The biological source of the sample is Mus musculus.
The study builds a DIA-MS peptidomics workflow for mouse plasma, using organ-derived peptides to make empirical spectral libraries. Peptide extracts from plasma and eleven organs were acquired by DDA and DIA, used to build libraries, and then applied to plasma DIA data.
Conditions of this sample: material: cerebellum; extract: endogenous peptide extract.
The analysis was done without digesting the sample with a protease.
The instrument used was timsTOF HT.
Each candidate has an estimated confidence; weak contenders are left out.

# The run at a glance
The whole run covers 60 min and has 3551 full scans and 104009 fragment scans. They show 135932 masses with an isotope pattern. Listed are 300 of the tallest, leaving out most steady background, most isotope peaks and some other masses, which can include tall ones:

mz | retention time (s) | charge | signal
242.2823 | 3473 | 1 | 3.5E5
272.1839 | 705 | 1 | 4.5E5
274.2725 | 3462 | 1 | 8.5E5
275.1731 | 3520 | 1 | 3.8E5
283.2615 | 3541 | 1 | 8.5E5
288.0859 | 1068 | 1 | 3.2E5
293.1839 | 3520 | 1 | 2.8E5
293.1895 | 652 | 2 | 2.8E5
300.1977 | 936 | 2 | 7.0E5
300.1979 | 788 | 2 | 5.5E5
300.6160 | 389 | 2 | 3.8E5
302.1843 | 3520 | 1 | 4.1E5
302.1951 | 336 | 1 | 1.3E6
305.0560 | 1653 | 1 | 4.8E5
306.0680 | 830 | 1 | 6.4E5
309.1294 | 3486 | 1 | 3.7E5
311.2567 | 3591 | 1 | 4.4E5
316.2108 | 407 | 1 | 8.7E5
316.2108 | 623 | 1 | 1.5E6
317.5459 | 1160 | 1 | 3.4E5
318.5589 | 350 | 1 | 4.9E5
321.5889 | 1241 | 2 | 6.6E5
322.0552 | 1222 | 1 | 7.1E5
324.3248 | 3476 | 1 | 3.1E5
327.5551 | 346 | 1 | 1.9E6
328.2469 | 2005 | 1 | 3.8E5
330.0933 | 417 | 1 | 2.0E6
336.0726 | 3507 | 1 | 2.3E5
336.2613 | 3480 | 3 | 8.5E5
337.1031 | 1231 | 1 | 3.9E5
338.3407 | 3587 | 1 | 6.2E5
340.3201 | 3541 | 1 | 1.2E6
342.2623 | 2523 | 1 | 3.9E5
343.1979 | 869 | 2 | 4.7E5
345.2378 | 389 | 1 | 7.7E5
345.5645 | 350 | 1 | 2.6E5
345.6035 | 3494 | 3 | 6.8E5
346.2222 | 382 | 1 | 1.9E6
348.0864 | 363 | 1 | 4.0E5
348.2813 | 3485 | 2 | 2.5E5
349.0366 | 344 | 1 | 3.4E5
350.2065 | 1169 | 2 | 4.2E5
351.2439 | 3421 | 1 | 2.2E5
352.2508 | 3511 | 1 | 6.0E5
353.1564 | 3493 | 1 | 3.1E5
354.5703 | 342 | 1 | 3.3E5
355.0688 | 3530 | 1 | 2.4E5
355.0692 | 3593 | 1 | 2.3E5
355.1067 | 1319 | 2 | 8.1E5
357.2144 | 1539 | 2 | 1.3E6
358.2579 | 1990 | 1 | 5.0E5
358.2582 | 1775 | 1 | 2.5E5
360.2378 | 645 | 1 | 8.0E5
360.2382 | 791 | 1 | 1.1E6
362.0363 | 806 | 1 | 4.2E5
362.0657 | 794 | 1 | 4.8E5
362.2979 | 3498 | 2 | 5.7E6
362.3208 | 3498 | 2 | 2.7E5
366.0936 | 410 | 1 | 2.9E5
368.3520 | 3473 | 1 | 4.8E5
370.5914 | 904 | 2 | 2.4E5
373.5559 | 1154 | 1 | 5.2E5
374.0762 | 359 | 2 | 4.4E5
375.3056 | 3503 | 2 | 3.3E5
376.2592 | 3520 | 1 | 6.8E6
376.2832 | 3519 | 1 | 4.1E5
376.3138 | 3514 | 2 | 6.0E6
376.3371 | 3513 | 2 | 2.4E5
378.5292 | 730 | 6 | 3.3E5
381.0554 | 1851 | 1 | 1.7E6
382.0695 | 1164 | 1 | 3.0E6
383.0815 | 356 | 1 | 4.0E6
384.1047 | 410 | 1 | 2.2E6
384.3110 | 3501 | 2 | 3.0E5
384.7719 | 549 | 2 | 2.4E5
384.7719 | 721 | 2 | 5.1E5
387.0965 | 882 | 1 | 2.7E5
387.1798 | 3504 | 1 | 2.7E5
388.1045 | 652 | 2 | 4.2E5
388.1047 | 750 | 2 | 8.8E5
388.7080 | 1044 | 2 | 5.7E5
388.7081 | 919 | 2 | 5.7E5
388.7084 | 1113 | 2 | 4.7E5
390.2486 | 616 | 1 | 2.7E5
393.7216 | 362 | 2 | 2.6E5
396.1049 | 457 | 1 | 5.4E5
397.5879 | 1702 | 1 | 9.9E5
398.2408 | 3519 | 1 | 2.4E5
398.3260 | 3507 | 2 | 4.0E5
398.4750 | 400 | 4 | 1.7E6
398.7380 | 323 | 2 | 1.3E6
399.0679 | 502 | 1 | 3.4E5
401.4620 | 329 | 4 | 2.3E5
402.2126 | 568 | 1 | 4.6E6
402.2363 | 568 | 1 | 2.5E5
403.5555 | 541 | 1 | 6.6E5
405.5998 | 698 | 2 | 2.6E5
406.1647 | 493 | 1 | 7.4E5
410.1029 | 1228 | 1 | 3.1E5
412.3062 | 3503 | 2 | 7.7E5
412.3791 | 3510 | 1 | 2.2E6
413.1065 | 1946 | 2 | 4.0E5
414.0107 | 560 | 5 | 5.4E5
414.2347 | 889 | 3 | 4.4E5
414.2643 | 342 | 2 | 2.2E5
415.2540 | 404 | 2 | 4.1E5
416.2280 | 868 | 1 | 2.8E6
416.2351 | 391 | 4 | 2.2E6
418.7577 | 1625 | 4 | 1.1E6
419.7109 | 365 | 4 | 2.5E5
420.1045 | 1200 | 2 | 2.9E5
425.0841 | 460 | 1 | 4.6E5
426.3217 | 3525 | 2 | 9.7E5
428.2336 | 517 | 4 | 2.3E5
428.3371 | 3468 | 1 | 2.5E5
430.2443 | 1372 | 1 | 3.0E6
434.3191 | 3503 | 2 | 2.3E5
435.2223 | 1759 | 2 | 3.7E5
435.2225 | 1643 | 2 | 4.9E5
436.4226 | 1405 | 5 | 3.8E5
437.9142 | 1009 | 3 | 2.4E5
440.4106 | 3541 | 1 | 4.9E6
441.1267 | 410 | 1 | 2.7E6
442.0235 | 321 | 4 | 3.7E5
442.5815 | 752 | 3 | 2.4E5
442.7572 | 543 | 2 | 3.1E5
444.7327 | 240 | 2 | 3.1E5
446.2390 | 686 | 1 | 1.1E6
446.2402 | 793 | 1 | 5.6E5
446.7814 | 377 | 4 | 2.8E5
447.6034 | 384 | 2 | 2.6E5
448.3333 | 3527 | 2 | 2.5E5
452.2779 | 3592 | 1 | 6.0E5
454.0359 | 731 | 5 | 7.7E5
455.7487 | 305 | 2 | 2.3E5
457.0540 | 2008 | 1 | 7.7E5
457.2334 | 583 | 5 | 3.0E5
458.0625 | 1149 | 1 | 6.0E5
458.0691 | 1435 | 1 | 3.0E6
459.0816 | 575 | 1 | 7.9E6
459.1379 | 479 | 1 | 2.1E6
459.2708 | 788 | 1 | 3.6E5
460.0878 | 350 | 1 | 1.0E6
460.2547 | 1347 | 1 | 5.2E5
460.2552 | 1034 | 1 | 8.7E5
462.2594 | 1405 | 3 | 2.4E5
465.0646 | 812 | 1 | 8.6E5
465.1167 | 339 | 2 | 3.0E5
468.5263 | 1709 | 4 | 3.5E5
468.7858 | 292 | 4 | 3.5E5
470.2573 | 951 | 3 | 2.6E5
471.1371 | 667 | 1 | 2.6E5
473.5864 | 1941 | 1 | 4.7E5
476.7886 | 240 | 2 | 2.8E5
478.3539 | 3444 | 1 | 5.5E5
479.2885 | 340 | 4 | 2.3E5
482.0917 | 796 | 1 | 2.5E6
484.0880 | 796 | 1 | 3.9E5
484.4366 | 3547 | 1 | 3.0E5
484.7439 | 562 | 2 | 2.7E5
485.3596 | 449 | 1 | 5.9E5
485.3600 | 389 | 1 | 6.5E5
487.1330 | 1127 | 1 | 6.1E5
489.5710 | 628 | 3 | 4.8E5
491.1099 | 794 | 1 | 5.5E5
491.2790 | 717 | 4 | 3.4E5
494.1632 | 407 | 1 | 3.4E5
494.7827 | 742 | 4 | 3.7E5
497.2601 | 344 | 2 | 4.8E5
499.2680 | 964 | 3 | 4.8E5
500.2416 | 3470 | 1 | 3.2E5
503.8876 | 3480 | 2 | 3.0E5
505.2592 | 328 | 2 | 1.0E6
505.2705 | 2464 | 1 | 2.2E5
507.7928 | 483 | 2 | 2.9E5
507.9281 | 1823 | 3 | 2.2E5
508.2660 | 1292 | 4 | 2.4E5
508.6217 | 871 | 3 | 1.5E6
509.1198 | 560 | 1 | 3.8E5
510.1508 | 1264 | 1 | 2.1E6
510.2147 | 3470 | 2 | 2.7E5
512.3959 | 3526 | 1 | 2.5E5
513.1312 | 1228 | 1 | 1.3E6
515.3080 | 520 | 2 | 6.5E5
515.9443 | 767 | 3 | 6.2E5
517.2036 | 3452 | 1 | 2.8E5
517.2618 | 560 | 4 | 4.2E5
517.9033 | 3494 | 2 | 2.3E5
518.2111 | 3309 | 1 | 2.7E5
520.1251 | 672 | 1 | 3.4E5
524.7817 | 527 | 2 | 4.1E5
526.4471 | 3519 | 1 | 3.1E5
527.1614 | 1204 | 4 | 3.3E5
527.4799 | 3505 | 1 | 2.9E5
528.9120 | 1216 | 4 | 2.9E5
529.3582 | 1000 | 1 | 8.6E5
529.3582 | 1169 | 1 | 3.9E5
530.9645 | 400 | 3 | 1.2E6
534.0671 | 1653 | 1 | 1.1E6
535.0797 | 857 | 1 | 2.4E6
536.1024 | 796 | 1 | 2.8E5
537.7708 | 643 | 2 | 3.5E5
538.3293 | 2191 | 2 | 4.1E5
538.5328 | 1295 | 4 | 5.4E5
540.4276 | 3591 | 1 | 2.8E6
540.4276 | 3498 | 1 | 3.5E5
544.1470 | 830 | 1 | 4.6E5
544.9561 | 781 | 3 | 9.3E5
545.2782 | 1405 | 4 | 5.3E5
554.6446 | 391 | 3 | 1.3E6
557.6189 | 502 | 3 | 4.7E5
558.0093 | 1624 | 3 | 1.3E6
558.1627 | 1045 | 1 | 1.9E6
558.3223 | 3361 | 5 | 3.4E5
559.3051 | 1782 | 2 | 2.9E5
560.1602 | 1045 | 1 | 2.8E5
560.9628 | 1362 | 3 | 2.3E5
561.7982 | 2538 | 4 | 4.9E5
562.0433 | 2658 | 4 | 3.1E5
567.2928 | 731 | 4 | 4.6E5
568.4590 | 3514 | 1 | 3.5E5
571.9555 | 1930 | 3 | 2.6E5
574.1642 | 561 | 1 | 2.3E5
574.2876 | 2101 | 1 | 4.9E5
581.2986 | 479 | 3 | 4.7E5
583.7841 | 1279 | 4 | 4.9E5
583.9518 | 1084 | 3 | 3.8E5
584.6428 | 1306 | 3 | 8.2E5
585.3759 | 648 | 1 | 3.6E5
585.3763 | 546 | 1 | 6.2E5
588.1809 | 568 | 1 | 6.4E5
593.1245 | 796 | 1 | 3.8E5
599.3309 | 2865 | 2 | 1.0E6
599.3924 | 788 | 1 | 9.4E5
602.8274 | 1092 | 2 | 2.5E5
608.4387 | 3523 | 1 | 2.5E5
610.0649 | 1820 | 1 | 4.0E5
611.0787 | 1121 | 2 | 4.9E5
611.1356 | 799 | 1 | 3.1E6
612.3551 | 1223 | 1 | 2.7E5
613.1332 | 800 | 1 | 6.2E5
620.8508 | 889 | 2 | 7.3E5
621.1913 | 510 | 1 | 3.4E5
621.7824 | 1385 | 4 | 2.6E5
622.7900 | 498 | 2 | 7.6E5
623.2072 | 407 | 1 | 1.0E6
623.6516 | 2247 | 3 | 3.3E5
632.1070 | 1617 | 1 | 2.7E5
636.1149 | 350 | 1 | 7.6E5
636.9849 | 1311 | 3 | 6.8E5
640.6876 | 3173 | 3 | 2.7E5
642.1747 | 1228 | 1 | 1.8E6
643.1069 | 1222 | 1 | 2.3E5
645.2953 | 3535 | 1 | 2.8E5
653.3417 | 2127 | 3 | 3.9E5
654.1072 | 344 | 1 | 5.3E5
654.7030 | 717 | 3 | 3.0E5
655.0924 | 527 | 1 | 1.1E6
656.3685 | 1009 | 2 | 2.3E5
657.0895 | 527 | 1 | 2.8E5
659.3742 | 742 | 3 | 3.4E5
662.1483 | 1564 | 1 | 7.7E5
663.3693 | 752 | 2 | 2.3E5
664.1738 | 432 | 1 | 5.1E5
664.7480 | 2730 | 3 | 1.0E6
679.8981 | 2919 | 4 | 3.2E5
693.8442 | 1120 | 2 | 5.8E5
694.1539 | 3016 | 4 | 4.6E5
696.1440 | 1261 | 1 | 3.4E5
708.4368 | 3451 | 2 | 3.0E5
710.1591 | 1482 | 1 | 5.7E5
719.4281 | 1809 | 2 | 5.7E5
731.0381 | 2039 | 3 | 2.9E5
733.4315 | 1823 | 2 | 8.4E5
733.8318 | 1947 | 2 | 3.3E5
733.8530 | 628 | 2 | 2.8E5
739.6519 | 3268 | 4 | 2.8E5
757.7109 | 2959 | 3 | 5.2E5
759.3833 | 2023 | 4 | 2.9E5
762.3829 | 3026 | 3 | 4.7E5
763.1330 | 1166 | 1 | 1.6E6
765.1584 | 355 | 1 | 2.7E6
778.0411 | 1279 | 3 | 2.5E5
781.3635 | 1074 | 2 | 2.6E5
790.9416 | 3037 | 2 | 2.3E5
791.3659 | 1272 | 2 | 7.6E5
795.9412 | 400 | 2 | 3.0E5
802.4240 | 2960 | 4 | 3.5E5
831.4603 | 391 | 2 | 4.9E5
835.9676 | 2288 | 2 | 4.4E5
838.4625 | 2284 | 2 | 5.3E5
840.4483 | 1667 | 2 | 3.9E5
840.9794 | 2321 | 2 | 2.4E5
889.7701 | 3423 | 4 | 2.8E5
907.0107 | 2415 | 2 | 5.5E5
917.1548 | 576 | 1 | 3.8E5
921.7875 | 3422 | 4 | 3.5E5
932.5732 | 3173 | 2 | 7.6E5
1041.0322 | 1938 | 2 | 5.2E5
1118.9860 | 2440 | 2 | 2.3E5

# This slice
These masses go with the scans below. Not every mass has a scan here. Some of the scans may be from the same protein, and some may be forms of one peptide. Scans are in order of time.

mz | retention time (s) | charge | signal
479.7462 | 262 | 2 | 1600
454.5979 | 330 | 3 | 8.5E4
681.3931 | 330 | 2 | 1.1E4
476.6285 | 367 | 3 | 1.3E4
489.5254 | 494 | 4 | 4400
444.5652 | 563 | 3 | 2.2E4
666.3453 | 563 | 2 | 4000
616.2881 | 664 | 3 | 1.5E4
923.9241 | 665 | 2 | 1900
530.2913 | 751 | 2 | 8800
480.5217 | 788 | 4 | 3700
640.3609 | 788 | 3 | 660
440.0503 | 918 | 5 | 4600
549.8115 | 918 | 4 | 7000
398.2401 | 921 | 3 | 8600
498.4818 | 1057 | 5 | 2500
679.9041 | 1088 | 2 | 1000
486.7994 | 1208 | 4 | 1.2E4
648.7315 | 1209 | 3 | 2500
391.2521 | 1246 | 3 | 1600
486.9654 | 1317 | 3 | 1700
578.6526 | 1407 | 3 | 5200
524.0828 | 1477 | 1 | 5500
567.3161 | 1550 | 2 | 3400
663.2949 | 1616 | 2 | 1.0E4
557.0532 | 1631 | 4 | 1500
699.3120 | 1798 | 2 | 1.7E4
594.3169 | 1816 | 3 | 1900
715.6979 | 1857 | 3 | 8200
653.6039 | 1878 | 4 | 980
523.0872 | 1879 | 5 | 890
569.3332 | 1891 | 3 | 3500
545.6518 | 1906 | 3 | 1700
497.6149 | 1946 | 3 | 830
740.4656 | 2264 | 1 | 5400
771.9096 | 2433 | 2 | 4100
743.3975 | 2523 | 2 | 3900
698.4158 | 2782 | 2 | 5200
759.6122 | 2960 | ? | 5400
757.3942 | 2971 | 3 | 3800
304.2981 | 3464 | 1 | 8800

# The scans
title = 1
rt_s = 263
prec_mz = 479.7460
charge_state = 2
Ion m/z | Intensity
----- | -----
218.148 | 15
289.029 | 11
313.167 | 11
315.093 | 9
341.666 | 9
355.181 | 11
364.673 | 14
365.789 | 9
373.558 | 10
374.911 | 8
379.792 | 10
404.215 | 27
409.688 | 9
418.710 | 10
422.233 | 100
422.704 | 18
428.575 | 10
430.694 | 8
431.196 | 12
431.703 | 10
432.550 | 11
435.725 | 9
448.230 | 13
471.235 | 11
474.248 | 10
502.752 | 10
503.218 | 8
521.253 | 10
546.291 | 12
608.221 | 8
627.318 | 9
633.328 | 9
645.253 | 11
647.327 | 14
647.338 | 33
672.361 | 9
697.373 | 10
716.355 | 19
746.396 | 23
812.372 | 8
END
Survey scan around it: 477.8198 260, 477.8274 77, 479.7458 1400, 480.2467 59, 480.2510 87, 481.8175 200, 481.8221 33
Peak assignments:
mz,ion
218.148,y2
404.215,y4
647.338,y6
746.396,y7
422.233,y8²⁺
812.372,b8
471.235,precursor-NH3²⁺
Interpretation: DPVKDGEAK (confident, 99%)

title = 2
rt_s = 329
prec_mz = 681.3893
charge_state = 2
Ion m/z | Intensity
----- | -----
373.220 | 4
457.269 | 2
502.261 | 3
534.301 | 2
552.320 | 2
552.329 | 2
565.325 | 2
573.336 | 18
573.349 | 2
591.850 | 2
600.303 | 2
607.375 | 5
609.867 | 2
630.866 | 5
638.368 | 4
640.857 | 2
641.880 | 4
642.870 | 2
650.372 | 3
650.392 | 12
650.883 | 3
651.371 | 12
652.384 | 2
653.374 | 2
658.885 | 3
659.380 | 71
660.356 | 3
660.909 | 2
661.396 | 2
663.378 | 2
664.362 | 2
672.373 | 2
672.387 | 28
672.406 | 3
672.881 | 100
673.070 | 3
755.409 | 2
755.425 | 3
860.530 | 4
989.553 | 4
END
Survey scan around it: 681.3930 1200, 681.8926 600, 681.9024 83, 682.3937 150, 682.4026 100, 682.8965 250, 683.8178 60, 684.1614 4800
Peak assignments:
mz,ion
373.220,y3
502.261,y4
755.409,y6
607.375,b5
860.530,b7
989.553,b8
573.336,b9²⁺
672.387,precursor-H2O²⁺
672.881,precursor-NH3²⁺
Interpretation: HIVTRPRERPT (fairly confident, 90%)

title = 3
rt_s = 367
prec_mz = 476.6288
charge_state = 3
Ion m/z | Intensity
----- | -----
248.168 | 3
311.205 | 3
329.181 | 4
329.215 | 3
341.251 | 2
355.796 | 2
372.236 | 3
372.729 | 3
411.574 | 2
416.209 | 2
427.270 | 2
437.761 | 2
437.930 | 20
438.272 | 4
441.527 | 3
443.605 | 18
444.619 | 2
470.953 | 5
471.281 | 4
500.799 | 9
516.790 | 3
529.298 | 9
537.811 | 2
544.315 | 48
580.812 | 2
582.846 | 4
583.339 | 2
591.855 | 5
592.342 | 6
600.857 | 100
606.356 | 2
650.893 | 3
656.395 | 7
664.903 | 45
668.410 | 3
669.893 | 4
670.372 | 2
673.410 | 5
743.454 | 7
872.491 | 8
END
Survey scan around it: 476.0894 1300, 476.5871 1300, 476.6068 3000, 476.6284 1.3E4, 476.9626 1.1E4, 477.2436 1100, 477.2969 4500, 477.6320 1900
Peak assignments:
mz,ion
544.315,y4
743.454,y6
372.236,y6²⁺
872.491,y7
500.799,y8²⁺
600.857,y10²⁺
664.903,y11²⁺
443.605,y11³⁺
341.251,b3
591.855,y10-H2O²⁺
592.342,y10-NH3²⁺
656.395,y11-NH3²⁺
668.410,b6-NH3
470.953,precursor-NH3³⁺
329.181,internal KEA
Interpretation: VKLSKEAKQRLQ (confident, 99%)

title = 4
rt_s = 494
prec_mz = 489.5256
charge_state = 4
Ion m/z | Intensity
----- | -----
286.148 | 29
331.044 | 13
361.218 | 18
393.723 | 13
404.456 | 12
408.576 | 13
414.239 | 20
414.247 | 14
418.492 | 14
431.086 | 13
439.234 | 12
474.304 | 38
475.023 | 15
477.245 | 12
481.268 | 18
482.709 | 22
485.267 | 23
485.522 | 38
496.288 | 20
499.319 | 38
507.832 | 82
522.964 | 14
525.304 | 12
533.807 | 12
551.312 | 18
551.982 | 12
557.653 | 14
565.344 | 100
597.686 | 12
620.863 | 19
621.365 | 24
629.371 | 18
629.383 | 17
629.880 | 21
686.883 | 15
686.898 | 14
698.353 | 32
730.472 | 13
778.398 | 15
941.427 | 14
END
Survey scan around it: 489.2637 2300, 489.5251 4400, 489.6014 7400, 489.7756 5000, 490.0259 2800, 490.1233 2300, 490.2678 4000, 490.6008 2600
Peak assignments:
mz,ion
361.218,y3
474.304,y4
507.832,y8²⁺
565.344,y9²⁺
629.371,y10²⁺
686.883,y11²⁺
286.148,b2
496.288,b4
698.353,b6
941.427,b8
499.319,y8-NH3²⁺
620.863,y10-NH3²⁺
485.267,precursor-NH3⁴⁺
621.365,y10-NH3²⁺+i
Interpretation: [+42.0106]-SRPLSDQDKRKQISVR (confident, 99%)

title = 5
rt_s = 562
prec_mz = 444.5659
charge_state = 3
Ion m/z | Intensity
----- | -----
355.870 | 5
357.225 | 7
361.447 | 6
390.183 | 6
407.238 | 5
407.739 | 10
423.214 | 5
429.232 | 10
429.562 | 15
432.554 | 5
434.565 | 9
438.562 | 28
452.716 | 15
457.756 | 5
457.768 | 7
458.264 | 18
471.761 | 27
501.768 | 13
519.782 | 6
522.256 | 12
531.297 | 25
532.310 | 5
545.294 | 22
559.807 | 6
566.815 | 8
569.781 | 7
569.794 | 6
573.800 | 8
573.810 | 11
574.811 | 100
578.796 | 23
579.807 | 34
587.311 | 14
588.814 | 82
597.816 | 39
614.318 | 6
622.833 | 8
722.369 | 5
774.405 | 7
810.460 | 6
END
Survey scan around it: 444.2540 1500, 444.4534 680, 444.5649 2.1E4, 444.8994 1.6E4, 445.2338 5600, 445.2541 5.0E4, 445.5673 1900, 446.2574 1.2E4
Peak assignments:
mz,ion
390.183,y3
452.716,y8²⁺
587.311,y10²⁺
622.833,y11²⁺
407.238,b8²⁺
471.761,b9²⁺
545.294,b10²⁺
588.814,b11²⁺
522.256,y9-NH3²⁺
578.796,y10-NH3²⁺
614.318,y11-NH3²⁺
579.807,b11-H2O²⁺
438.562,precursor-H2O³⁺
357.225,internal LRS
Interpretation: SALRSAAREFSH (confident, 99%)

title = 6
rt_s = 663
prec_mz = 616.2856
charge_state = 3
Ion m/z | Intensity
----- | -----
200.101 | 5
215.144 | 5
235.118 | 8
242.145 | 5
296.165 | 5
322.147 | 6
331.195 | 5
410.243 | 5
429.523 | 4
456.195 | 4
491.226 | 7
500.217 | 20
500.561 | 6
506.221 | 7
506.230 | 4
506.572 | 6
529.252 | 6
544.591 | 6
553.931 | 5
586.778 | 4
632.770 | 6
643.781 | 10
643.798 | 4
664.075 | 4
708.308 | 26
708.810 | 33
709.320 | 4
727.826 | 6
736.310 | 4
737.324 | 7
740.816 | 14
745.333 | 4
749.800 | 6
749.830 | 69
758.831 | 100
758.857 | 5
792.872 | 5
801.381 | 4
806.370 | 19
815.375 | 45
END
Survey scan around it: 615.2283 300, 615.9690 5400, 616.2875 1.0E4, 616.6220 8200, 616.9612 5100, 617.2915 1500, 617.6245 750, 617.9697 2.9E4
Peak assignments:
mz,ion
331.195,y3
235.118,b2
322.147,b3
643.781,b12²⁺
708.308,b13²⁺
758.831,b14²⁺
815.375,b15²⁺
200.101,y2-H2O
749.830,b14-H2O²⁺
806.370,b15-H2O²⁺
708.810,b13²⁺+i
Interpretation: PHSPPKGPEEDDETIQA (fairly confident, 90%)

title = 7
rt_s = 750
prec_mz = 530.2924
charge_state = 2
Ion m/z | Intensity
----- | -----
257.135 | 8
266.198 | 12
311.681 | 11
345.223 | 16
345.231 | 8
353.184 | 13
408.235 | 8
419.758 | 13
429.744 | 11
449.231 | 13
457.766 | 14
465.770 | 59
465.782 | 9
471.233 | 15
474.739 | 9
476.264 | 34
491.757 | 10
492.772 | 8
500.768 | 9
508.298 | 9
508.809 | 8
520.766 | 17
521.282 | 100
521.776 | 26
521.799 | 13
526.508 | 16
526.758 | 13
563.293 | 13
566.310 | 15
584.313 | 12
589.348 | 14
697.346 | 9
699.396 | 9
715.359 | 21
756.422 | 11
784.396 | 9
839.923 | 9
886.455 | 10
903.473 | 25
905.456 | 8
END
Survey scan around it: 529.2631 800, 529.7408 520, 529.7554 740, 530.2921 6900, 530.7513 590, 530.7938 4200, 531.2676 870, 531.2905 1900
Peak assignments:
mz,ion
345.223,y3
476.264,y4
589.348,y5
465.770,y8²⁺
471.233,b4
584.313,b5
715.359,b6
566.310,b5-H2O
697.346,b6-H2O
521.282,precursor-H2O²⁺
521.776,precursor-NH3²⁺
Interpretation: EGQRIMGLR (confident, 99%)

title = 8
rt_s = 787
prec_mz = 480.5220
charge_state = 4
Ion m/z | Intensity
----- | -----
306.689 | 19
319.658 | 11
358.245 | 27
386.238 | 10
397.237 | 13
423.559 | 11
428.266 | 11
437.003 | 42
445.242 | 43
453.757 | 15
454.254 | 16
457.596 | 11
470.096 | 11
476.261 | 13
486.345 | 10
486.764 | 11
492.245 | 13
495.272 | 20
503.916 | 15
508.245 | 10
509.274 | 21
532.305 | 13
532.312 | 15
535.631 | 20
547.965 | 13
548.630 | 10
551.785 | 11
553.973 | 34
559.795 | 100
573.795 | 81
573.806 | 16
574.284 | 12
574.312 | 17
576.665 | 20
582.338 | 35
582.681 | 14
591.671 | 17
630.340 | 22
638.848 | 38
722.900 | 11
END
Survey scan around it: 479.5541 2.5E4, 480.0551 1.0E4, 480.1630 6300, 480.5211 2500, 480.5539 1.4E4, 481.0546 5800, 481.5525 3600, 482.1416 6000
Peak assignments:
mz,ion
532.312,y5
306.689,b4²⁺
445.242,b6²⁺
509.274,b7²⁺
573.795,b8²⁺
630.340,b9²⁺
553.973,b13³⁺
591.671,b14³⁺
476.261,precursor-NH3⁴⁺
386.238,internal SKGI
Interpretation: RIWRYNQELKSKGIQ (confident, 99%)

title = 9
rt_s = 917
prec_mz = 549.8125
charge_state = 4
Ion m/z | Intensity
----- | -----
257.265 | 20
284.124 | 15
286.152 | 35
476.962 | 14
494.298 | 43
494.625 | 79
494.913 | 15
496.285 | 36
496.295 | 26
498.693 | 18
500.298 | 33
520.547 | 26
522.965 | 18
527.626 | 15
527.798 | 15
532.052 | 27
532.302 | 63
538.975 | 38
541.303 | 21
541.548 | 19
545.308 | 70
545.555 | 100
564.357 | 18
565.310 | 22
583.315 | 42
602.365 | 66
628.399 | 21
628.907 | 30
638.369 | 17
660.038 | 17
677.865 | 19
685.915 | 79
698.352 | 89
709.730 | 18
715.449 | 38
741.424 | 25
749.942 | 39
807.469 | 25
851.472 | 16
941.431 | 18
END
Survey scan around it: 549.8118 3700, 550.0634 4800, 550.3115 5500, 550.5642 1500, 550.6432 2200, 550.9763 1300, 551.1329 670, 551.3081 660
Against scan 4, this peptide measures about 241.15 Da heavier. Recurring here: scan 4's b2, b4, b6 and b8. Shifted by that mass, divided by the ion's charge: that scan's y3 to 602.365 (y6 here), y4 to 715.449 (y7 here), y8²⁺ to 628.399 (y11²⁺ here), y9²⁺ to 685.915 (y12²⁺ here), y10²⁺ to 749.942 (y13²⁺ here).
Peak assignments:
mz,ion
602.365,y6
715.449,y7
564.357,y10²⁺
628.399,y11²⁺
685.915,y12²⁺
749.942,y13²⁺
500.298,y13³⁺
807.469,y14²⁺
286.152,b2
496.285,b4
583.315,b5
698.352,b6
941.431,b8
532.302,b13³⁺
741.424,y13-NH3²⁺
565.310,b5-H2O
545.308,precursor-H2O⁴⁺
545.555,precursor-NH3⁴⁺
Interpretation: [+42.0106]-SRPLSDQDKRKQISVRGLA (confident, 99%)

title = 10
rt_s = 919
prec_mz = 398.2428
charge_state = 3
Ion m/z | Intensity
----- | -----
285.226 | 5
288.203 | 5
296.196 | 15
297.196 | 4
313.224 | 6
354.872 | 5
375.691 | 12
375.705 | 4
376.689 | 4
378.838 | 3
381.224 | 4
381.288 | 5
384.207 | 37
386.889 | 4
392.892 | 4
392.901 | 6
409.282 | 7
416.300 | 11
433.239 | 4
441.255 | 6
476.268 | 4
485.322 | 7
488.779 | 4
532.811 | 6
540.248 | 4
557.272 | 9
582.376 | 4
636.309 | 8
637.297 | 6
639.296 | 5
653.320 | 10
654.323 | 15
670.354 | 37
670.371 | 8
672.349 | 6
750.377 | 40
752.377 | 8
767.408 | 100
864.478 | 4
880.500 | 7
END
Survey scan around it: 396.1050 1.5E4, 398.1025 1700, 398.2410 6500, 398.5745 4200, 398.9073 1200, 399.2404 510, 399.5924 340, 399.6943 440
Peak assignments:
mz,ion
557.272,y5
654.323,y6
767.408,y7
384.207,y7²⁺
880.500,y8
313.224,b3
540.248,y5-NH3
637.297,y6-NH3
750.377,y7-NH3
375.691,y7-NH3²⁺
296.196,b3-NH3
285.226,a3
Interpretation: ALKLIPGNNPR (fairly confident, 85%); alternatively something else (doubtful, 15%)

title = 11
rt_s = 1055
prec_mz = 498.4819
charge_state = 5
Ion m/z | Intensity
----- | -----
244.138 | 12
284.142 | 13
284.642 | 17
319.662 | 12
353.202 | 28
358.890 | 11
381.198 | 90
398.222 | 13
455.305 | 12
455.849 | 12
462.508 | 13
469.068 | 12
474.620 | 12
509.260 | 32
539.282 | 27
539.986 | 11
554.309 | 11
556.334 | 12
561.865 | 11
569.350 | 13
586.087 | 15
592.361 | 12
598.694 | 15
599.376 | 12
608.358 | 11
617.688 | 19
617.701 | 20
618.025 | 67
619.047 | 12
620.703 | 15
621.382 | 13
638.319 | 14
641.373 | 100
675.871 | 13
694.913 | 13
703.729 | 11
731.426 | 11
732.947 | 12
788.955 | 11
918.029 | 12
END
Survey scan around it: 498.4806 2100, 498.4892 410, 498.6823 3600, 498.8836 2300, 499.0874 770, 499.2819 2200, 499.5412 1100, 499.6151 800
Peak assignments:
mz,ion
598.694,y16³⁺
617.688,y17³⁺
641.373,y18³⁺
244.138,b2
381.198,b3
284.142,b4²⁺
638.319,b5
319.662,b5²⁺
353.202,a3
Interpretation: SRHWAGQGQRQGPGLRTRLLIT (tentative, 60%); alternatively something else (tentative, 40%)

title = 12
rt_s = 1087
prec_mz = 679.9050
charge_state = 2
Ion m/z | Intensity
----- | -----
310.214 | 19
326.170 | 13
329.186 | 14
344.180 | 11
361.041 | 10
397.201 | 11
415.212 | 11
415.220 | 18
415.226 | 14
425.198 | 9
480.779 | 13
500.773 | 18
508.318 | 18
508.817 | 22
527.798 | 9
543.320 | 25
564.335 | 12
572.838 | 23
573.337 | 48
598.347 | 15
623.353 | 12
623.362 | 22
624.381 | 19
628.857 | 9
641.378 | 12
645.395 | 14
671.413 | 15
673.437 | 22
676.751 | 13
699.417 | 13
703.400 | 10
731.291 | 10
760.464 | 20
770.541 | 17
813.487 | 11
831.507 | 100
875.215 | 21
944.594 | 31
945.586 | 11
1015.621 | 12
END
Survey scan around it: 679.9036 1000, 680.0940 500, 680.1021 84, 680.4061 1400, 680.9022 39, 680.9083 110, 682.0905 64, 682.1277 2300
Peak assignments:
mz,ion
673.437,y6
760.464,y7
831.507,y8
944.594,y9
1015.621,y10
508.318,y10²⁺
572.838,y11²⁺
623.362,y12²⁺
344.180,b3
415.220,b4
500.773,b10²⁺
813.487,y8-H2O
564.335,y11-NH3²⁺
326.170,b3-H2O
397.201,b4-H2O
598.347,b12-NH3²⁺
508.817,y10²⁺+i
Interpretation: LTEAIASSRALVK (confident, 99%)

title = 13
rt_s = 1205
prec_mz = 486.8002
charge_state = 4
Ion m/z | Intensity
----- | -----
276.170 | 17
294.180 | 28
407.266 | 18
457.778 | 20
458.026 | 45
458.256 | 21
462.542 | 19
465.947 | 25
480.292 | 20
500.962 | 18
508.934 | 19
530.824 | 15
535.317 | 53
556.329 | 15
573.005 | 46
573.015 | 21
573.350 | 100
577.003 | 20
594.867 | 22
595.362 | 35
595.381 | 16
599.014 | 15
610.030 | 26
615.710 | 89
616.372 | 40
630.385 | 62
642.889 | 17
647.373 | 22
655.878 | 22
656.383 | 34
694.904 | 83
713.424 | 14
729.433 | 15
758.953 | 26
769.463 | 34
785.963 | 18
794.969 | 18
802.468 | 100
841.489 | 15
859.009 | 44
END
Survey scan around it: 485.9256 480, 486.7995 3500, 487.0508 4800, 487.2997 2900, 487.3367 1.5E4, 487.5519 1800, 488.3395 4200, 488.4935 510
Relative to scan 3, this peptide measures about 516.31 Da heavier. Shifted by that mass, divided by the ion's charge: scan 3's y6²⁺ to 630.385 (y10²⁺ here), y8²⁺ to 758.953 (y12²⁺ here), y10²⁺ to 859.009 (y14²⁺ here), y11³⁺ to 615.710 (y15³⁺ here).
Peak assignments:
mz,ion
294.180,y2
407.266,y3
535.317,y4
530.824,y8²⁺
594.867,y9²⁺
630.385,y10²⁺
694.904,y11²⁺
758.953,y12²⁺
802.468,y13²⁺
859.009,y14²⁺
573.005,y14³⁺
615.710,y15³⁺
769.463,b13²⁺
276.170,y2-H2O
Interpretation: VKLSKEAKQRLQQLFK (confident, 99%)

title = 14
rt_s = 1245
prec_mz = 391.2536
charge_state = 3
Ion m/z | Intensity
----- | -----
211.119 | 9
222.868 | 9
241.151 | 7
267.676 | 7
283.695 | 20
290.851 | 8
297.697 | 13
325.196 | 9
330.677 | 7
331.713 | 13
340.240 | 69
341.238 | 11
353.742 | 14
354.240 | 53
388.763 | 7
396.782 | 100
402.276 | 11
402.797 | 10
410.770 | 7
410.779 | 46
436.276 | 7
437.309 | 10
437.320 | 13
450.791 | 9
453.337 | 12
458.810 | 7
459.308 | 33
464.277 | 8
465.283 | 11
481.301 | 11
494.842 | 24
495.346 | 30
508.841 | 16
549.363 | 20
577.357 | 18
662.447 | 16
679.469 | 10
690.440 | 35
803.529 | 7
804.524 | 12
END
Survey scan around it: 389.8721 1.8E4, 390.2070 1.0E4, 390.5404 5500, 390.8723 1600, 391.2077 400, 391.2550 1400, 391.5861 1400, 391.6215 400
Peak assignments:
mz,ion
465.283,y4
325.196,b3
481.301,b4
241.151,b4²⁺
297.697,b5²⁺
354.240,b6²⁺
410.779,b7²⁺
459.308,b8²⁺
508.841,b9²⁺
211.119,b2-NH3
464.277,b4-NH3
577.357,b5-NH3
690.440,b6-NH3
803.529,b7-NH3
450.791,b8-NH3²⁺
Interpretation: ARPRLLLPVH (confident, 99%)

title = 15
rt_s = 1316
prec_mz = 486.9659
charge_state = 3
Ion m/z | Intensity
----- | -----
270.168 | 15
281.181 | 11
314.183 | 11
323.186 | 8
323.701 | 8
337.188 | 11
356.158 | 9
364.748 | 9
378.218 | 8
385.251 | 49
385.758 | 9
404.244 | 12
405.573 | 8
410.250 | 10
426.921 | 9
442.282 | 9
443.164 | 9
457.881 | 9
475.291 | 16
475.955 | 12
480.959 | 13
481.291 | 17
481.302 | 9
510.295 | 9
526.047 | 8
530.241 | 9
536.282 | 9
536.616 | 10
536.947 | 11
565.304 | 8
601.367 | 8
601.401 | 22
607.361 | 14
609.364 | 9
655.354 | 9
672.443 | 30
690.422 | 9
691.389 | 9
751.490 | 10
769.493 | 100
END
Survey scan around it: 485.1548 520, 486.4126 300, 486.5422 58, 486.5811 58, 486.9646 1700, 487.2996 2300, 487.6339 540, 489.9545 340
Peak assignments:
mz,ion
601.401,y5
672.443,y6
769.493,y7
385.251,y7²⁺
314.183,b3
442.282,b4
751.490,y7-H2O
337.188,b6-NH3²⁺
480.959,precursor-H2O³⁺
481.291,precursor-NH3³⁺
Interpretation: KANKFTPATRLLV (fairly confident, 90%)

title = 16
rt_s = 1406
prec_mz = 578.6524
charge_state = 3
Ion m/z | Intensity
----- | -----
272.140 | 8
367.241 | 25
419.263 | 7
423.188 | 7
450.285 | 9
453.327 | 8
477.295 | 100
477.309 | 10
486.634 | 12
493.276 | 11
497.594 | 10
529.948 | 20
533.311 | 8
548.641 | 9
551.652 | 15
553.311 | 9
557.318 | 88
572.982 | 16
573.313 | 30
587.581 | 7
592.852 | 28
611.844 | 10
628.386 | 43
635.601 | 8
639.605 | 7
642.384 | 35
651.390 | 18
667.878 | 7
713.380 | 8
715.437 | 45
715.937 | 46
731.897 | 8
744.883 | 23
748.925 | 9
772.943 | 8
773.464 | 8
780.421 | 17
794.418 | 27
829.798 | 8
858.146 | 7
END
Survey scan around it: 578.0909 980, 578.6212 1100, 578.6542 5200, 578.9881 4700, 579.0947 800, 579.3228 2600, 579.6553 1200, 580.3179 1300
Peak assignments:
mz,ion
367.241,y6²⁺
715.437,y12²⁺
477.295,y12³⁺
772.943,y13²⁺
744.883,b12²⁺
794.418,b13²⁺
557.318,precursor-CH4SO³⁺
572.982,precursor-NH3³⁺
573.313,precursor-NH3³⁺+i
715.937,y12²⁺+i
Interpretation: [+42.0106]-M[+15.9949]DPRKVSELRAFVK (fairly confident, 90%)

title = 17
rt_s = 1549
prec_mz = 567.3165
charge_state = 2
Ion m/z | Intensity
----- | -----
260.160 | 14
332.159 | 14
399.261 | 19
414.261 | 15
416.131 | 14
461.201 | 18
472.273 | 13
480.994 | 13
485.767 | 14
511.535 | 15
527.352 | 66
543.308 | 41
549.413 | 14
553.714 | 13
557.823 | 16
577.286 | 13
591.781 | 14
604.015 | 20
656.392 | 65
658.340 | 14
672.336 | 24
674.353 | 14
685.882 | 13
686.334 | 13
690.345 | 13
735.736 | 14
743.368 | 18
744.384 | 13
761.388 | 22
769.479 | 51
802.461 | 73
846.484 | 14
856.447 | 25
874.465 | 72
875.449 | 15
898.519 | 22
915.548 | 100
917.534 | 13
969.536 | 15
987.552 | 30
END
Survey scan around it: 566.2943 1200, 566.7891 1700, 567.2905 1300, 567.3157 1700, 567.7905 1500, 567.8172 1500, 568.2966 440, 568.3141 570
Peak assignments:
mz,ion
260.160,y2
802.461,y7
915.548,y8
332.159,b3
461.201,b4
690.345,b6
761.388,b7
874.465,b8
987.552,b9
656.392,y6-NH3
898.519,y8-NH3
672.336,b6-H2O
743.368,b7-H2O
856.447,b8-H2O
969.536,b9-H2O
485.767,b9-NH3²⁺
399.261,internal TALL
472.273,internal LEKT
Interpretation: SMLEKTALLQ (confident, 99%)

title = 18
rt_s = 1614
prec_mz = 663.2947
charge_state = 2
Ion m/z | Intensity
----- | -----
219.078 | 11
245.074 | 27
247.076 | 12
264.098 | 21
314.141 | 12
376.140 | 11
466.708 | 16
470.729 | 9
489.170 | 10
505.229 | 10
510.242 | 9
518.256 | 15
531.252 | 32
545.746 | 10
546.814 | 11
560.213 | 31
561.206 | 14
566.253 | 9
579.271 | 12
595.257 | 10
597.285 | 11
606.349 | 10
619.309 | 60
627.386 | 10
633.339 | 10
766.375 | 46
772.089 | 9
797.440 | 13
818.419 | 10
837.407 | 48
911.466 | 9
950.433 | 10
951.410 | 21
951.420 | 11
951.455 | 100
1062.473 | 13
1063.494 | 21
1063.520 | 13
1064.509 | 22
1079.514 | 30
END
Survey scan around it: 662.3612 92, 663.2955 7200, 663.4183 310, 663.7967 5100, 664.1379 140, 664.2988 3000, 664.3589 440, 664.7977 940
Peak assignments:
mz,ion
619.309,y5
766.375,y6
837.407,y7
951.455,y8
1079.514,y9
247.076,b2
489.170,b4
560.213,b5
950.433,b8
1063.494,b9
245.074,y2-H2O
1062.473,y9-NH3
531.252,y9-H2O²⁺
466.708,b8-H2O²⁺
219.078,a2
Interpretation: DMQNAFRSLED (confident, 99%)

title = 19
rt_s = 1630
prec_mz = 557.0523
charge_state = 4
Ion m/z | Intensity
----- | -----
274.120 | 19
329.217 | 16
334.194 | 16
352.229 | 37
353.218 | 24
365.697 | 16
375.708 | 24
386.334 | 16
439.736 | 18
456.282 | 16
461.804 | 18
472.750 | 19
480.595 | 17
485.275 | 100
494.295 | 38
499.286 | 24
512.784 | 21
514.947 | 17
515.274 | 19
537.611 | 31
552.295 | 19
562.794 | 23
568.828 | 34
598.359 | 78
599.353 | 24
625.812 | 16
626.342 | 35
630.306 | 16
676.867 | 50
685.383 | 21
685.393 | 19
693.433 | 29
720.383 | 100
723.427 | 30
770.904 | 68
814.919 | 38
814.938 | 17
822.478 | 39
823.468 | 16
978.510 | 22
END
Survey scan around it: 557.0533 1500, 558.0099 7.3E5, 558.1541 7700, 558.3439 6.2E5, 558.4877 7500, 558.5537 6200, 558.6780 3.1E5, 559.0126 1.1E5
Peak assignments:
mz,ion
494.295,y4
693.433,y6
822.478,y7
568.828,y9²⁺
626.342,y10²⁺
676.867,y11²⁺
720.383,y12²⁺
480.595,y12³⁺
770.904,y13²⁺
485.275,b5
598.359,b6
685.383,b7
352.229,b4-H2O
353.218,b4-NH3
334.194,b7-H2O²⁺
456.282,internal KVDL
Interpretation: AAKVDLSTSTDWKEAKSFLK (confident, 99%)

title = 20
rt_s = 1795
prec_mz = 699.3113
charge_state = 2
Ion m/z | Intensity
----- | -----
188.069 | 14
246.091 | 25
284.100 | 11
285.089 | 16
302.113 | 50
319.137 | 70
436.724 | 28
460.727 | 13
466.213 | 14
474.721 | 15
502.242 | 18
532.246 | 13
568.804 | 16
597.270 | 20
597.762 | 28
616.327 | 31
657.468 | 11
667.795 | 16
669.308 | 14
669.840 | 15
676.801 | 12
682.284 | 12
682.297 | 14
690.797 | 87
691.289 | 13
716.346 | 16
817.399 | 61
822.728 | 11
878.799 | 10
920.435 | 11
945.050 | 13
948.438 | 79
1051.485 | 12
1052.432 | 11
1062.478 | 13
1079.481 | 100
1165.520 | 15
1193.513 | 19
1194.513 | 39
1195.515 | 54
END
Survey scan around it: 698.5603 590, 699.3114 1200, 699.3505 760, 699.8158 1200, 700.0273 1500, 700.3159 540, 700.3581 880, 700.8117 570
Peak assignments:
mz,ion
319.137,y2
1052.432,y8
1165.520,y9
616.327,b5
817.399,b7
948.438,b8
474.721,b8²⁺
1079.481,b9
1193.513,b10
597.270,b10²⁺
302.113,y2-NH3
466.213,b8-NH3²⁺
1051.485,a9
690.797,precursor-NH3²⁺
246.091,internal MN
Interpretation: MTLNRNSMMNW (confident, 99%)

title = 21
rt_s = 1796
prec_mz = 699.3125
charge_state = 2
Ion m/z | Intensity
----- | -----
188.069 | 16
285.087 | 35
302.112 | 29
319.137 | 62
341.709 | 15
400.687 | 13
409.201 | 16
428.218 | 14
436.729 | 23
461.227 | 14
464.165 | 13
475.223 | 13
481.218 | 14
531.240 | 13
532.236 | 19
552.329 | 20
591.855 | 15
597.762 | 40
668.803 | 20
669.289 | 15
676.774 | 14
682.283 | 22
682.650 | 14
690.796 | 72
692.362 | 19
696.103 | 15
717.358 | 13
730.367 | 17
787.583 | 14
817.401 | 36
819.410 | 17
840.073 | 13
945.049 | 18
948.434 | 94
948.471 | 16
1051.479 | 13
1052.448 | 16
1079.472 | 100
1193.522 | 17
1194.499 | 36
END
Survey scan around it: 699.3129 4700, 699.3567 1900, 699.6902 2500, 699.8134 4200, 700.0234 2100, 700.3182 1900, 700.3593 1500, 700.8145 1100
Same precursor as scan 20 and at about the same time. Shared peaks include scan 20's b7, b8, b9, b10, y2 and y8.
Peak assignments:
mz,ion
319.137,y2
1052.448,y8
730.367,b6
817.401,b7
409.201,b7²⁺
948.434,b8
1079.472,b9
1193.522,b10
302.112,y2-NH3
400.687,b7-NH3²⁺
531.240,b9-H2O²⁺
1051.479,a9
690.796,precursor-NH3²⁺
464.165,internal NSMM
Interpretation: MTLNRNSMMNW (confident, 99%)

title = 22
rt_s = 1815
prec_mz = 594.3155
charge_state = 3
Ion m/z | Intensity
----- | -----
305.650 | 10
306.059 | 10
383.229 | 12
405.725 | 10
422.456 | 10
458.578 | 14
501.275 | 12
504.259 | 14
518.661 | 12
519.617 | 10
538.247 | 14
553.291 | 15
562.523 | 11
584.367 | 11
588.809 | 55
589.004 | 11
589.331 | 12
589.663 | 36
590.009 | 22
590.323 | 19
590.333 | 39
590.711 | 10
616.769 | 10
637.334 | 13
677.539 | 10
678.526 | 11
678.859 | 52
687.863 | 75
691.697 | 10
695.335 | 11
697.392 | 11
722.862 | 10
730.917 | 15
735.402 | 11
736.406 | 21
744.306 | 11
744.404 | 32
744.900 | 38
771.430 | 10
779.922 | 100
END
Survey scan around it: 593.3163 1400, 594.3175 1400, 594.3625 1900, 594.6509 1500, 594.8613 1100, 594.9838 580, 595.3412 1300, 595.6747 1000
Peak assignments:
mz,ion
697.392,b6
553.291,b10²⁺
588.809,b11²⁺
637.334,b12²⁺
687.863,b13²⁺
744.404,b14²⁺
779.922,b15²⁺
736.406,b7-H2O
678.859,b13-H2O²⁺
735.402,b14-H2O²⁺
383.229,internal APTI
744.900,b14²⁺+i
Interpretation: ALRQDLGVHDAPTIAFG (fairly confident, 90%)

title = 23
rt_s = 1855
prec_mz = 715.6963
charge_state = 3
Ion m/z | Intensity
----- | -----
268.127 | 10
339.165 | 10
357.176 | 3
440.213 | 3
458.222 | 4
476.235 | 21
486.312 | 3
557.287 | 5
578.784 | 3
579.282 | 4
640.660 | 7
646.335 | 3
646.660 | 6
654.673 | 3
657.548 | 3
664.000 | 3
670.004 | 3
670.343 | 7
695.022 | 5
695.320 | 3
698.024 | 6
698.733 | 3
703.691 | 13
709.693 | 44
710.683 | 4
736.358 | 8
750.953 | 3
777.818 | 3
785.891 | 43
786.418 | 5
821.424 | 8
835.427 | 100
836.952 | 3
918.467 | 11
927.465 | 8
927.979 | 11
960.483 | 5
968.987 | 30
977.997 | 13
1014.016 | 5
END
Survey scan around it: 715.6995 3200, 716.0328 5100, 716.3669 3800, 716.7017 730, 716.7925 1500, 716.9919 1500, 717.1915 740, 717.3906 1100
Peak assignments:
mz,ion
476.235,y5
578.784,b11²⁺
736.358,b14²⁺
785.891,b15²⁺
835.427,b16²⁺
927.465,b18²⁺
977.997,b19²⁺
458.222,y5-H2O
918.467,b18-H2O²⁺
968.987,b19-H2O²⁺
709.693,precursor-H2O³⁺
357.176,internal PSTA
579.282,b11²⁺+i
Interpretation: DLSGHNLANPHPFAVVPSTAT (fairly confident, 90%)

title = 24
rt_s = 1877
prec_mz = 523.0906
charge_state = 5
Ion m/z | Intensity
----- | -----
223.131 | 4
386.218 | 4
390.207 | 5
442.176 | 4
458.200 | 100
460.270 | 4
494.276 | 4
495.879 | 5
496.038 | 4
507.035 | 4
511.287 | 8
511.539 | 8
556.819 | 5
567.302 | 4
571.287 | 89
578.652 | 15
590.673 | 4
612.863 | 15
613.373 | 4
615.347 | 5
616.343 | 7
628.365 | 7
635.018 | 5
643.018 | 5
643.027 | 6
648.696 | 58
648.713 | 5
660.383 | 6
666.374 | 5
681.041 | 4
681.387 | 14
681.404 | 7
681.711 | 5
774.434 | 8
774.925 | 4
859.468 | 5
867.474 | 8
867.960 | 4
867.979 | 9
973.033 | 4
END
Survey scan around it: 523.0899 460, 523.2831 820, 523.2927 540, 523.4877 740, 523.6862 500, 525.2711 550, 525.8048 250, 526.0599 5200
Peak assignments:
mz,ion
612.863,y10²⁺
681.387,y11²⁺
774.434,y12²⁺
867.474,y13²⁺
578.652,y13³⁺
616.343,y14³⁺
648.696,y15³⁺
681.041,y16³⁺
458.200,b4
571.287,b5
494.276,internal PPLW
867.979,y13²⁺+i
Interpretation: REGDLPPLWWHIVTRPRERPT (fairly confident, 90%)

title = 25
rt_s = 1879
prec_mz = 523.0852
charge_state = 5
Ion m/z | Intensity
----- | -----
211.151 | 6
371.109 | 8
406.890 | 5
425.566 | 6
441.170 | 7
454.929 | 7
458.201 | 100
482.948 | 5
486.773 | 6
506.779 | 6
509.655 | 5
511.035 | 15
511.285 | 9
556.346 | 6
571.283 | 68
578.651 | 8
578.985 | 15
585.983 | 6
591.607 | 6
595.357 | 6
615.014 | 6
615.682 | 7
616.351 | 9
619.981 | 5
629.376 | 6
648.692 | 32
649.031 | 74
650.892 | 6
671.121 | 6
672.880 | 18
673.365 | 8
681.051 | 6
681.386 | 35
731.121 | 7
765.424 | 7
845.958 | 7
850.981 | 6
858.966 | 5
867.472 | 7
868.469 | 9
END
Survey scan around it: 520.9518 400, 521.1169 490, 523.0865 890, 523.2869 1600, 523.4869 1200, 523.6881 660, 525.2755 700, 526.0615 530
The same precursor as scan 24 and at about the same time. Recurring here: that scan's b4, b5, y11²⁺, y13²⁺, y13³⁺, y14³⁺, y15³⁺ and y16³⁺.
Peak assignments:
mz,ion
506.779,y8²⁺
681.386,y11²⁺
867.472,y13²⁺
578.651,y13³⁺
616.351,y14³⁺
648.692,y15³⁺
681.051,y16³⁺
458.201,b4
571.283,b5
672.880,y11-NH3²⁺
765.424,y12-H2O²⁺
858.966,y13-NH3²⁺
441.170,b4-NH3
578.985,y13³⁺+i
649.031,y15³⁺+i
Interpretation: REGDLPPLWWHIVTRPRERPT (fairly confident, 90%)

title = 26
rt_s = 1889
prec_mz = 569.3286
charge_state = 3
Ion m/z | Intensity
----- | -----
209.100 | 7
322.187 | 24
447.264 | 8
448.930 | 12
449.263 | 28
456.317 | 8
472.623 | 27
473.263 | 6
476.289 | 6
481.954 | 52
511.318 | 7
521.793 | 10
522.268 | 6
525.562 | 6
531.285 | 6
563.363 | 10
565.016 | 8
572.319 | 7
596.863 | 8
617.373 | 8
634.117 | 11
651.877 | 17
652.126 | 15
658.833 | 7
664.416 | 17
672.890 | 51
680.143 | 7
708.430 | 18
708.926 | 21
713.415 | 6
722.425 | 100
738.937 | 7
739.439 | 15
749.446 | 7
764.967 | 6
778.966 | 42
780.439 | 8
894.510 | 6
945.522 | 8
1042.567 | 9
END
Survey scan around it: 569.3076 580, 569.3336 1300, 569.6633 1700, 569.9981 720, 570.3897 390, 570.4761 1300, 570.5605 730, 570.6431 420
Peak assignments:
mz,ion
945.522,y8
473.263,y8²⁺
1042.567,y9
521.793,y9²⁺
572.319,y10²⁺
749.446,y13²⁺
209.100,b2
322.187,b3
563.363,b5
664.416,b6
672.890,b12²⁺
722.425,b13²⁺
778.966,b14²⁺
713.415,b13-H2O²⁺
456.317,internal LKLT
Interpretation: AHLKLTPGELRQVLM (confident, 99%)

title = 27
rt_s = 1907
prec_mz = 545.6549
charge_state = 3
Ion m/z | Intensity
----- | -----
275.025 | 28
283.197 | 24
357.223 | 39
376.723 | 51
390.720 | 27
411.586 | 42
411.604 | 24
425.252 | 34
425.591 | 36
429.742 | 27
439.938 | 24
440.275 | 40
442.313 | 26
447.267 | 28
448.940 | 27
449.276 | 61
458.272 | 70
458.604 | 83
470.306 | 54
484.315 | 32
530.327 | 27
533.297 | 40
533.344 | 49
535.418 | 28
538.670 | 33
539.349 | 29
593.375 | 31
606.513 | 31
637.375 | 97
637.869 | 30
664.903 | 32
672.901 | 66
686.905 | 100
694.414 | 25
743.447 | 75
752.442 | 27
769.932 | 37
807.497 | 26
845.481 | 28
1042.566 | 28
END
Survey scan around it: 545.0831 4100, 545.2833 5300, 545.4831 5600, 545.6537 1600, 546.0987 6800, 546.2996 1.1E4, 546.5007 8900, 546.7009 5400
Compared with scan 26, this peptide measures about 71.02 Da lighter. Recurring here: that scan's y9. Moved by the same mass, divided by the ion's charge: scan 26's b12²⁺ to 637.375 (b11²⁺ here), b13²⁺ to 686.905 (b12²⁺ here), b14²⁺ to 743.447 (b13²⁺ here).
Peak assignments:
mz,ion
1042.566,y9
593.375,b5
637.375,b11²⁺
686.905,b12²⁺
743.447,b13²⁺
429.742,b8-H2O²⁺
Interpretation: HLKLTPGELRQVLM (fairly confident, 90%)

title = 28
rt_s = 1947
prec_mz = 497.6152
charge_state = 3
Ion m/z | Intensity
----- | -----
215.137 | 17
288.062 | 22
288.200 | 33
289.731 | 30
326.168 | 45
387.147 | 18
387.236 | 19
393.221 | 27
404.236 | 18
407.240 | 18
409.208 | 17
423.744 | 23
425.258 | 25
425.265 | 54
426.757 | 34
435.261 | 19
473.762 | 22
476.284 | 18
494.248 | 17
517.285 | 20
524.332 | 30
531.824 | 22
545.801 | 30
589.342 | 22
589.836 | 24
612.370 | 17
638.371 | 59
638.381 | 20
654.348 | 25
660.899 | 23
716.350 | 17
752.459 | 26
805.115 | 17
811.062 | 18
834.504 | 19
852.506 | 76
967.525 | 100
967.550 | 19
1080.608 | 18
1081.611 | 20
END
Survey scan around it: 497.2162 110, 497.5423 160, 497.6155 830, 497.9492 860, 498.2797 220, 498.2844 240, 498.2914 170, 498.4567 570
Peak assignments:
mz,ion
288.200,y2
425.265,y3
524.332,y4
638.371,y5
852.506,y7
426.757,y7²⁺
1080.608,y9
589.342,y10²⁺
967.525,b9
834.504,y7-H2O
215.137,a2
654.348,internal PLDTIN
1081.611,y9+i
Interpretation: LEAPLDTINVHLR (confident, 99%)

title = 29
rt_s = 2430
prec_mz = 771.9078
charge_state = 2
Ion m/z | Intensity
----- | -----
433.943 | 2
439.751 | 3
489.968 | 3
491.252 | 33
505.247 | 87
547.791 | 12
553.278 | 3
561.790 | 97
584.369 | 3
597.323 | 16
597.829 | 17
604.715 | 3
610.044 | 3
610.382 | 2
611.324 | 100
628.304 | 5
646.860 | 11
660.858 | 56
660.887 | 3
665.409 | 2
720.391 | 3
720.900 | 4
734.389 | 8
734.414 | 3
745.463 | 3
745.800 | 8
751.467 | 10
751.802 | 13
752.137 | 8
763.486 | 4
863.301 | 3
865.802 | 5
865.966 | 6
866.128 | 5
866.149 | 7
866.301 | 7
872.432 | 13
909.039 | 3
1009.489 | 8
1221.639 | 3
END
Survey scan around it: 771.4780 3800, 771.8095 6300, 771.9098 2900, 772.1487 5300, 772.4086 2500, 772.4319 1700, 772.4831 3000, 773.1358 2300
Peak assignments:
mz,ion
628.304,b5
872.432,b7
1009.489,b8
505.247,b8²⁺
561.790,b9²⁺
1221.639,b10
611.324,b10²⁺
660.858,b11²⁺
734.389,b12²⁺
553.278,b9-NH3²⁺
Interpretation: [+42.0106]-ATEQRPFHLVVFG (confident, 99%)

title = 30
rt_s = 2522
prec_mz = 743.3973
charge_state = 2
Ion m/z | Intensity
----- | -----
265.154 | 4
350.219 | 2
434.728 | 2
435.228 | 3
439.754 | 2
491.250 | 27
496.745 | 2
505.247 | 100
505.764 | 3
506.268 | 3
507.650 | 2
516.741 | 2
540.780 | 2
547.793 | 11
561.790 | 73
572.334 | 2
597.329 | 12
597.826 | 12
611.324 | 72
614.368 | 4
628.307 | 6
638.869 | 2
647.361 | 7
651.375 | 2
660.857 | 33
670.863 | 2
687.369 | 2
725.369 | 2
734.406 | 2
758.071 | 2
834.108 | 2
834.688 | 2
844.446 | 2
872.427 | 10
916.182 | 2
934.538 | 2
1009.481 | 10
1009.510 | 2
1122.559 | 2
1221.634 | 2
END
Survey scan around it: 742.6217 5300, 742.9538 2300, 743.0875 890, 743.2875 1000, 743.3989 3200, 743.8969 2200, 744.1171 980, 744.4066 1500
Against scan 29, this peptide measures about 57.02 Da lighter. The peaks in common include scan 29's b5, b7, b8, b8²⁺, b9²⁺, b10, b10²⁺ and b11²⁺.
Peak assignments:
mz,ion
265.154,y2
614.368,y5
628.307,b5
872.427,b7
1009.481,b8
505.247,b8²⁺
1122.559,b9
561.790,b9²⁺
1221.634,b10
611.324,b10²⁺
660.857,b11²⁺
350.219,internal HLV
Interpretation: [+42.0106]-ATEQRPFHLVVF (confident, 99%)

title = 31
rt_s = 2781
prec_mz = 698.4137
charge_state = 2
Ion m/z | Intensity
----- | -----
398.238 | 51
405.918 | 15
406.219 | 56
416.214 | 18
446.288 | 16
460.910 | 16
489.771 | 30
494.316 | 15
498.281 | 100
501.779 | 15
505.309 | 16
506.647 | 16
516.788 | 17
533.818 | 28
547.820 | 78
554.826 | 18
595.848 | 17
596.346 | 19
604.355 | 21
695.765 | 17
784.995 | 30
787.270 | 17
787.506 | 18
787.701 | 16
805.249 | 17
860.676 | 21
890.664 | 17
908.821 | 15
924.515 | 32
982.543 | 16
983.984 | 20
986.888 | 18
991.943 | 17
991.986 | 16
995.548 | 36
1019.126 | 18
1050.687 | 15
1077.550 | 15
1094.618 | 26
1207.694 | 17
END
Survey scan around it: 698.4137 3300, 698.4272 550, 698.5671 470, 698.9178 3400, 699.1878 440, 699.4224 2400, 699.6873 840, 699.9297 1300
Peak assignments:
mz,ion
416.214,b4
406.219,b8²⁺
924.515,b9
995.548,b10
498.281,b10²⁺
1094.618,b11
547.820,b11²⁺
1207.694,b12
604.355,b12²⁺
489.771,b10-NH3²⁺
595.848,b12-NH3²⁺
398.238,internal NIAV
596.346,b12-NH3²⁺+i
Interpretation: EKGTPALNIAVLLG (fairly confident, 90%)

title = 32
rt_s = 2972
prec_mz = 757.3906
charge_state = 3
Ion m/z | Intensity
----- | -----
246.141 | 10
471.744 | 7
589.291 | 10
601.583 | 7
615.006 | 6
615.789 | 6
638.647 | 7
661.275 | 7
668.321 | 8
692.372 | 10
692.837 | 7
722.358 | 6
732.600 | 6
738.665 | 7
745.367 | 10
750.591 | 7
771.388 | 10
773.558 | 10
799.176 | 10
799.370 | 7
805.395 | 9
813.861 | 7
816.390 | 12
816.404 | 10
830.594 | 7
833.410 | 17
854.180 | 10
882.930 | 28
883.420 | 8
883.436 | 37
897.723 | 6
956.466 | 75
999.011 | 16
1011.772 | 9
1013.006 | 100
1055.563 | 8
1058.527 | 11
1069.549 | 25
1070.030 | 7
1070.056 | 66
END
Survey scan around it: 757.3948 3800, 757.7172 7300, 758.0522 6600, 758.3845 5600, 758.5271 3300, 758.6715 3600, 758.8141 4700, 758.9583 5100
Peak assignments:
mz,ion
246.141,y2
745.367,b6
816.404,b7
1058.527,b9
615.789,b11²⁺
833.410,b16²⁺
882.930,b17²⁺
956.466,b18²⁺
1013.006,b19²⁺
1069.549,b20²⁺
883.436,b17²⁺+i
Interpretation: SHPFYLALEDGGLAHGVFLLN (fairly confident, 90%)

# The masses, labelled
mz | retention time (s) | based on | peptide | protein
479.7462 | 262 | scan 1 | DPVKDGEAK | Atp6v1a
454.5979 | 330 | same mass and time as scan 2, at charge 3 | HIVTRPRERPT | Ndufb9
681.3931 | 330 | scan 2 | HIVTRPRERPT | Ndufb9
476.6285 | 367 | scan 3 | VKLSKEAKQRLQ | Tomm7
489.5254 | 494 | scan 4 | [+42.0106]-SRPLSDQDKRKQISVR | Pygm
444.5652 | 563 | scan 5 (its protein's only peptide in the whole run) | SALRSAAREFSH | Cntnap1 (rests on one peptide)
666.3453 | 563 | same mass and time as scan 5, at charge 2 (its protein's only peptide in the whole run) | SALRSAAREFSH | Cntnap1 (rests on one peptide)
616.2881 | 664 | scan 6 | PHSPPKGPEEDDETIQA | Ecsit
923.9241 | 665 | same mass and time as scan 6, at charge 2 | PHSPPKGPEEDDETIQA | Ecsit
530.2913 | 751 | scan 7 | EGQRIMGLR | Dpp7
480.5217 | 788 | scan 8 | RIWRYNQELKSKGIQ | Mpc2
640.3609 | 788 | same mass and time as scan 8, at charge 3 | RIWRYNQELKSKGIQ | Mpc2
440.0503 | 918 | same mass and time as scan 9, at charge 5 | [+42.0106]-SRPLSDQDKRKQISVRGLA | Pygm
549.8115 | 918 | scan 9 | [+42.0106]-SRPLSDQDKRKQISVRGLA | Pygm
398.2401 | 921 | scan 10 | ALKLIPGNNPR | -
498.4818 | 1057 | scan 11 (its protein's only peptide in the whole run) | SRHWAGQGQRQGPGLRTRLLIT (uncertain) | Sco2, if the peptide is right (rests on one peptide)
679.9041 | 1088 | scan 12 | LTEAIASSRALVK | Gaa
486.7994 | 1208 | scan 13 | VKLSKEAKQRLQQLFK | Tomm7
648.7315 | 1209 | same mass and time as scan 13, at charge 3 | VKLSKEAKQRLQQLFK | Tomm7
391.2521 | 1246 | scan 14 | ARPRLLLPVH | Sfxn5
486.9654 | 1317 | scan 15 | KANKFTPATRLLV | Sfxn5
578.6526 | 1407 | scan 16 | [+42.0106]-M[+15.9949]DPRKVSELRAFVK | St13
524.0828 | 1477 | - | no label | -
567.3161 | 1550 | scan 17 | SMLEKTALLQ | Sfxn5
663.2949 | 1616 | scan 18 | DMQNAFRSLED | Atp6v1a
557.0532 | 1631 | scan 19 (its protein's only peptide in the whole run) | AAKVDLSTSTDWKEAKSFLK | Macrod1 (rests on one peptide)
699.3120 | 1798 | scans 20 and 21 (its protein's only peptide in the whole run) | MTLNRNSMMNW | Tnik (rests on one peptide)
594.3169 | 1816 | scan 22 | ALRQDLGVHDAPTIAFG | Dpp7
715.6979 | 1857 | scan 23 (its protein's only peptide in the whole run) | DLSGHNLANPHPFAVVPSTAT | Clstn1 (rests on one peptide)
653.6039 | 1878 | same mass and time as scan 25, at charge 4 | REGDLPPLWWHIVTRPRERPT | Ndufb9
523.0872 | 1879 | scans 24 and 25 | REGDLPPLWWHIVTRPRERPT | Ndufb9
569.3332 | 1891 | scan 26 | AHLKLTPGELRQVLM | Grid2ip
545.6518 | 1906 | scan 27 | HLKLTPGELRQVLM | Grid2ip
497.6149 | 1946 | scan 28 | LEAPLDTINVHLR | Gaa
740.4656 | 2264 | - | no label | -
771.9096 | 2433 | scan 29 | [+42.0106]-ATEQRPFHLVVFG | Sccpdh
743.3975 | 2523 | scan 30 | [+42.0106]-ATEQRPFHLVVF | Sccpdh
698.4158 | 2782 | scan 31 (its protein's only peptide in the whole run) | EKGTPALNIAVLLG | Grin2a (rests on one peptide)
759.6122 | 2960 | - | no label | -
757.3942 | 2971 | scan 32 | SHPFYLALEDGGLAHGVFLLN | Gaa
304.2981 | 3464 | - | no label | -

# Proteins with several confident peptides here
- Scans 1 and 18: 2 peptides of V-type proton ATPase catalytic subunit A (Atp6v1a, P50516). These scans cover residues 588-596 and 607-617 of its 617 residues.
- Scans 2, 24 and 25: 2 peptides of NADH dehydrogenase [ubiquinone] 1 beta subcomplex subunit 9 (Ndufb9, Q9CQJ8). These scans cover residues 159-179 of its 179 residues.
- Scans 3 and 13: 2 peptides of Mitochondrial import receptor subunit TOM7 homolog (Tomm7, Q9D173). These scans cover residues 2-17 of its 55 residues.
- Scans 4 and 9: 2 peptides of Glycogen phosphorylase, muscle form (Pygm, Q9WUB3). These scans cover residues 2-20 of its 842 residues.
- Scans 7 and 22: 2 peptides of Dipeptidyl peptidase 2 (Dpp7, Q9ET22). These scans cover residues 154-170 and 309-317 of its 506 residues.
- Scans 12, 28 and 32: 3 peptides of Lysosomal alpha-glucosidase (Gaa, P70699). These scans cover residues 294-314, 577-589 and 808-820 of its 953 residues.
- Scans 14, 15 and 17: 3 peptides of Sideroflexin-5 (Sfxn5, Q925N0). These scans cover residues 189-201 and 274-293 of its 342 residues.
- Scans 26 and 27: 2 peptides of Delphilin (Grid2ip, Q0QWG9). These scans cover residues 900-914 of its 1203 residues.
- Scans 29 and 30: 2 peptides of Saccharopine dehydrogenase-like oxidoreductase (Sccpdh, Q8R127). These scans cover residues 2-14 of its 429 residues.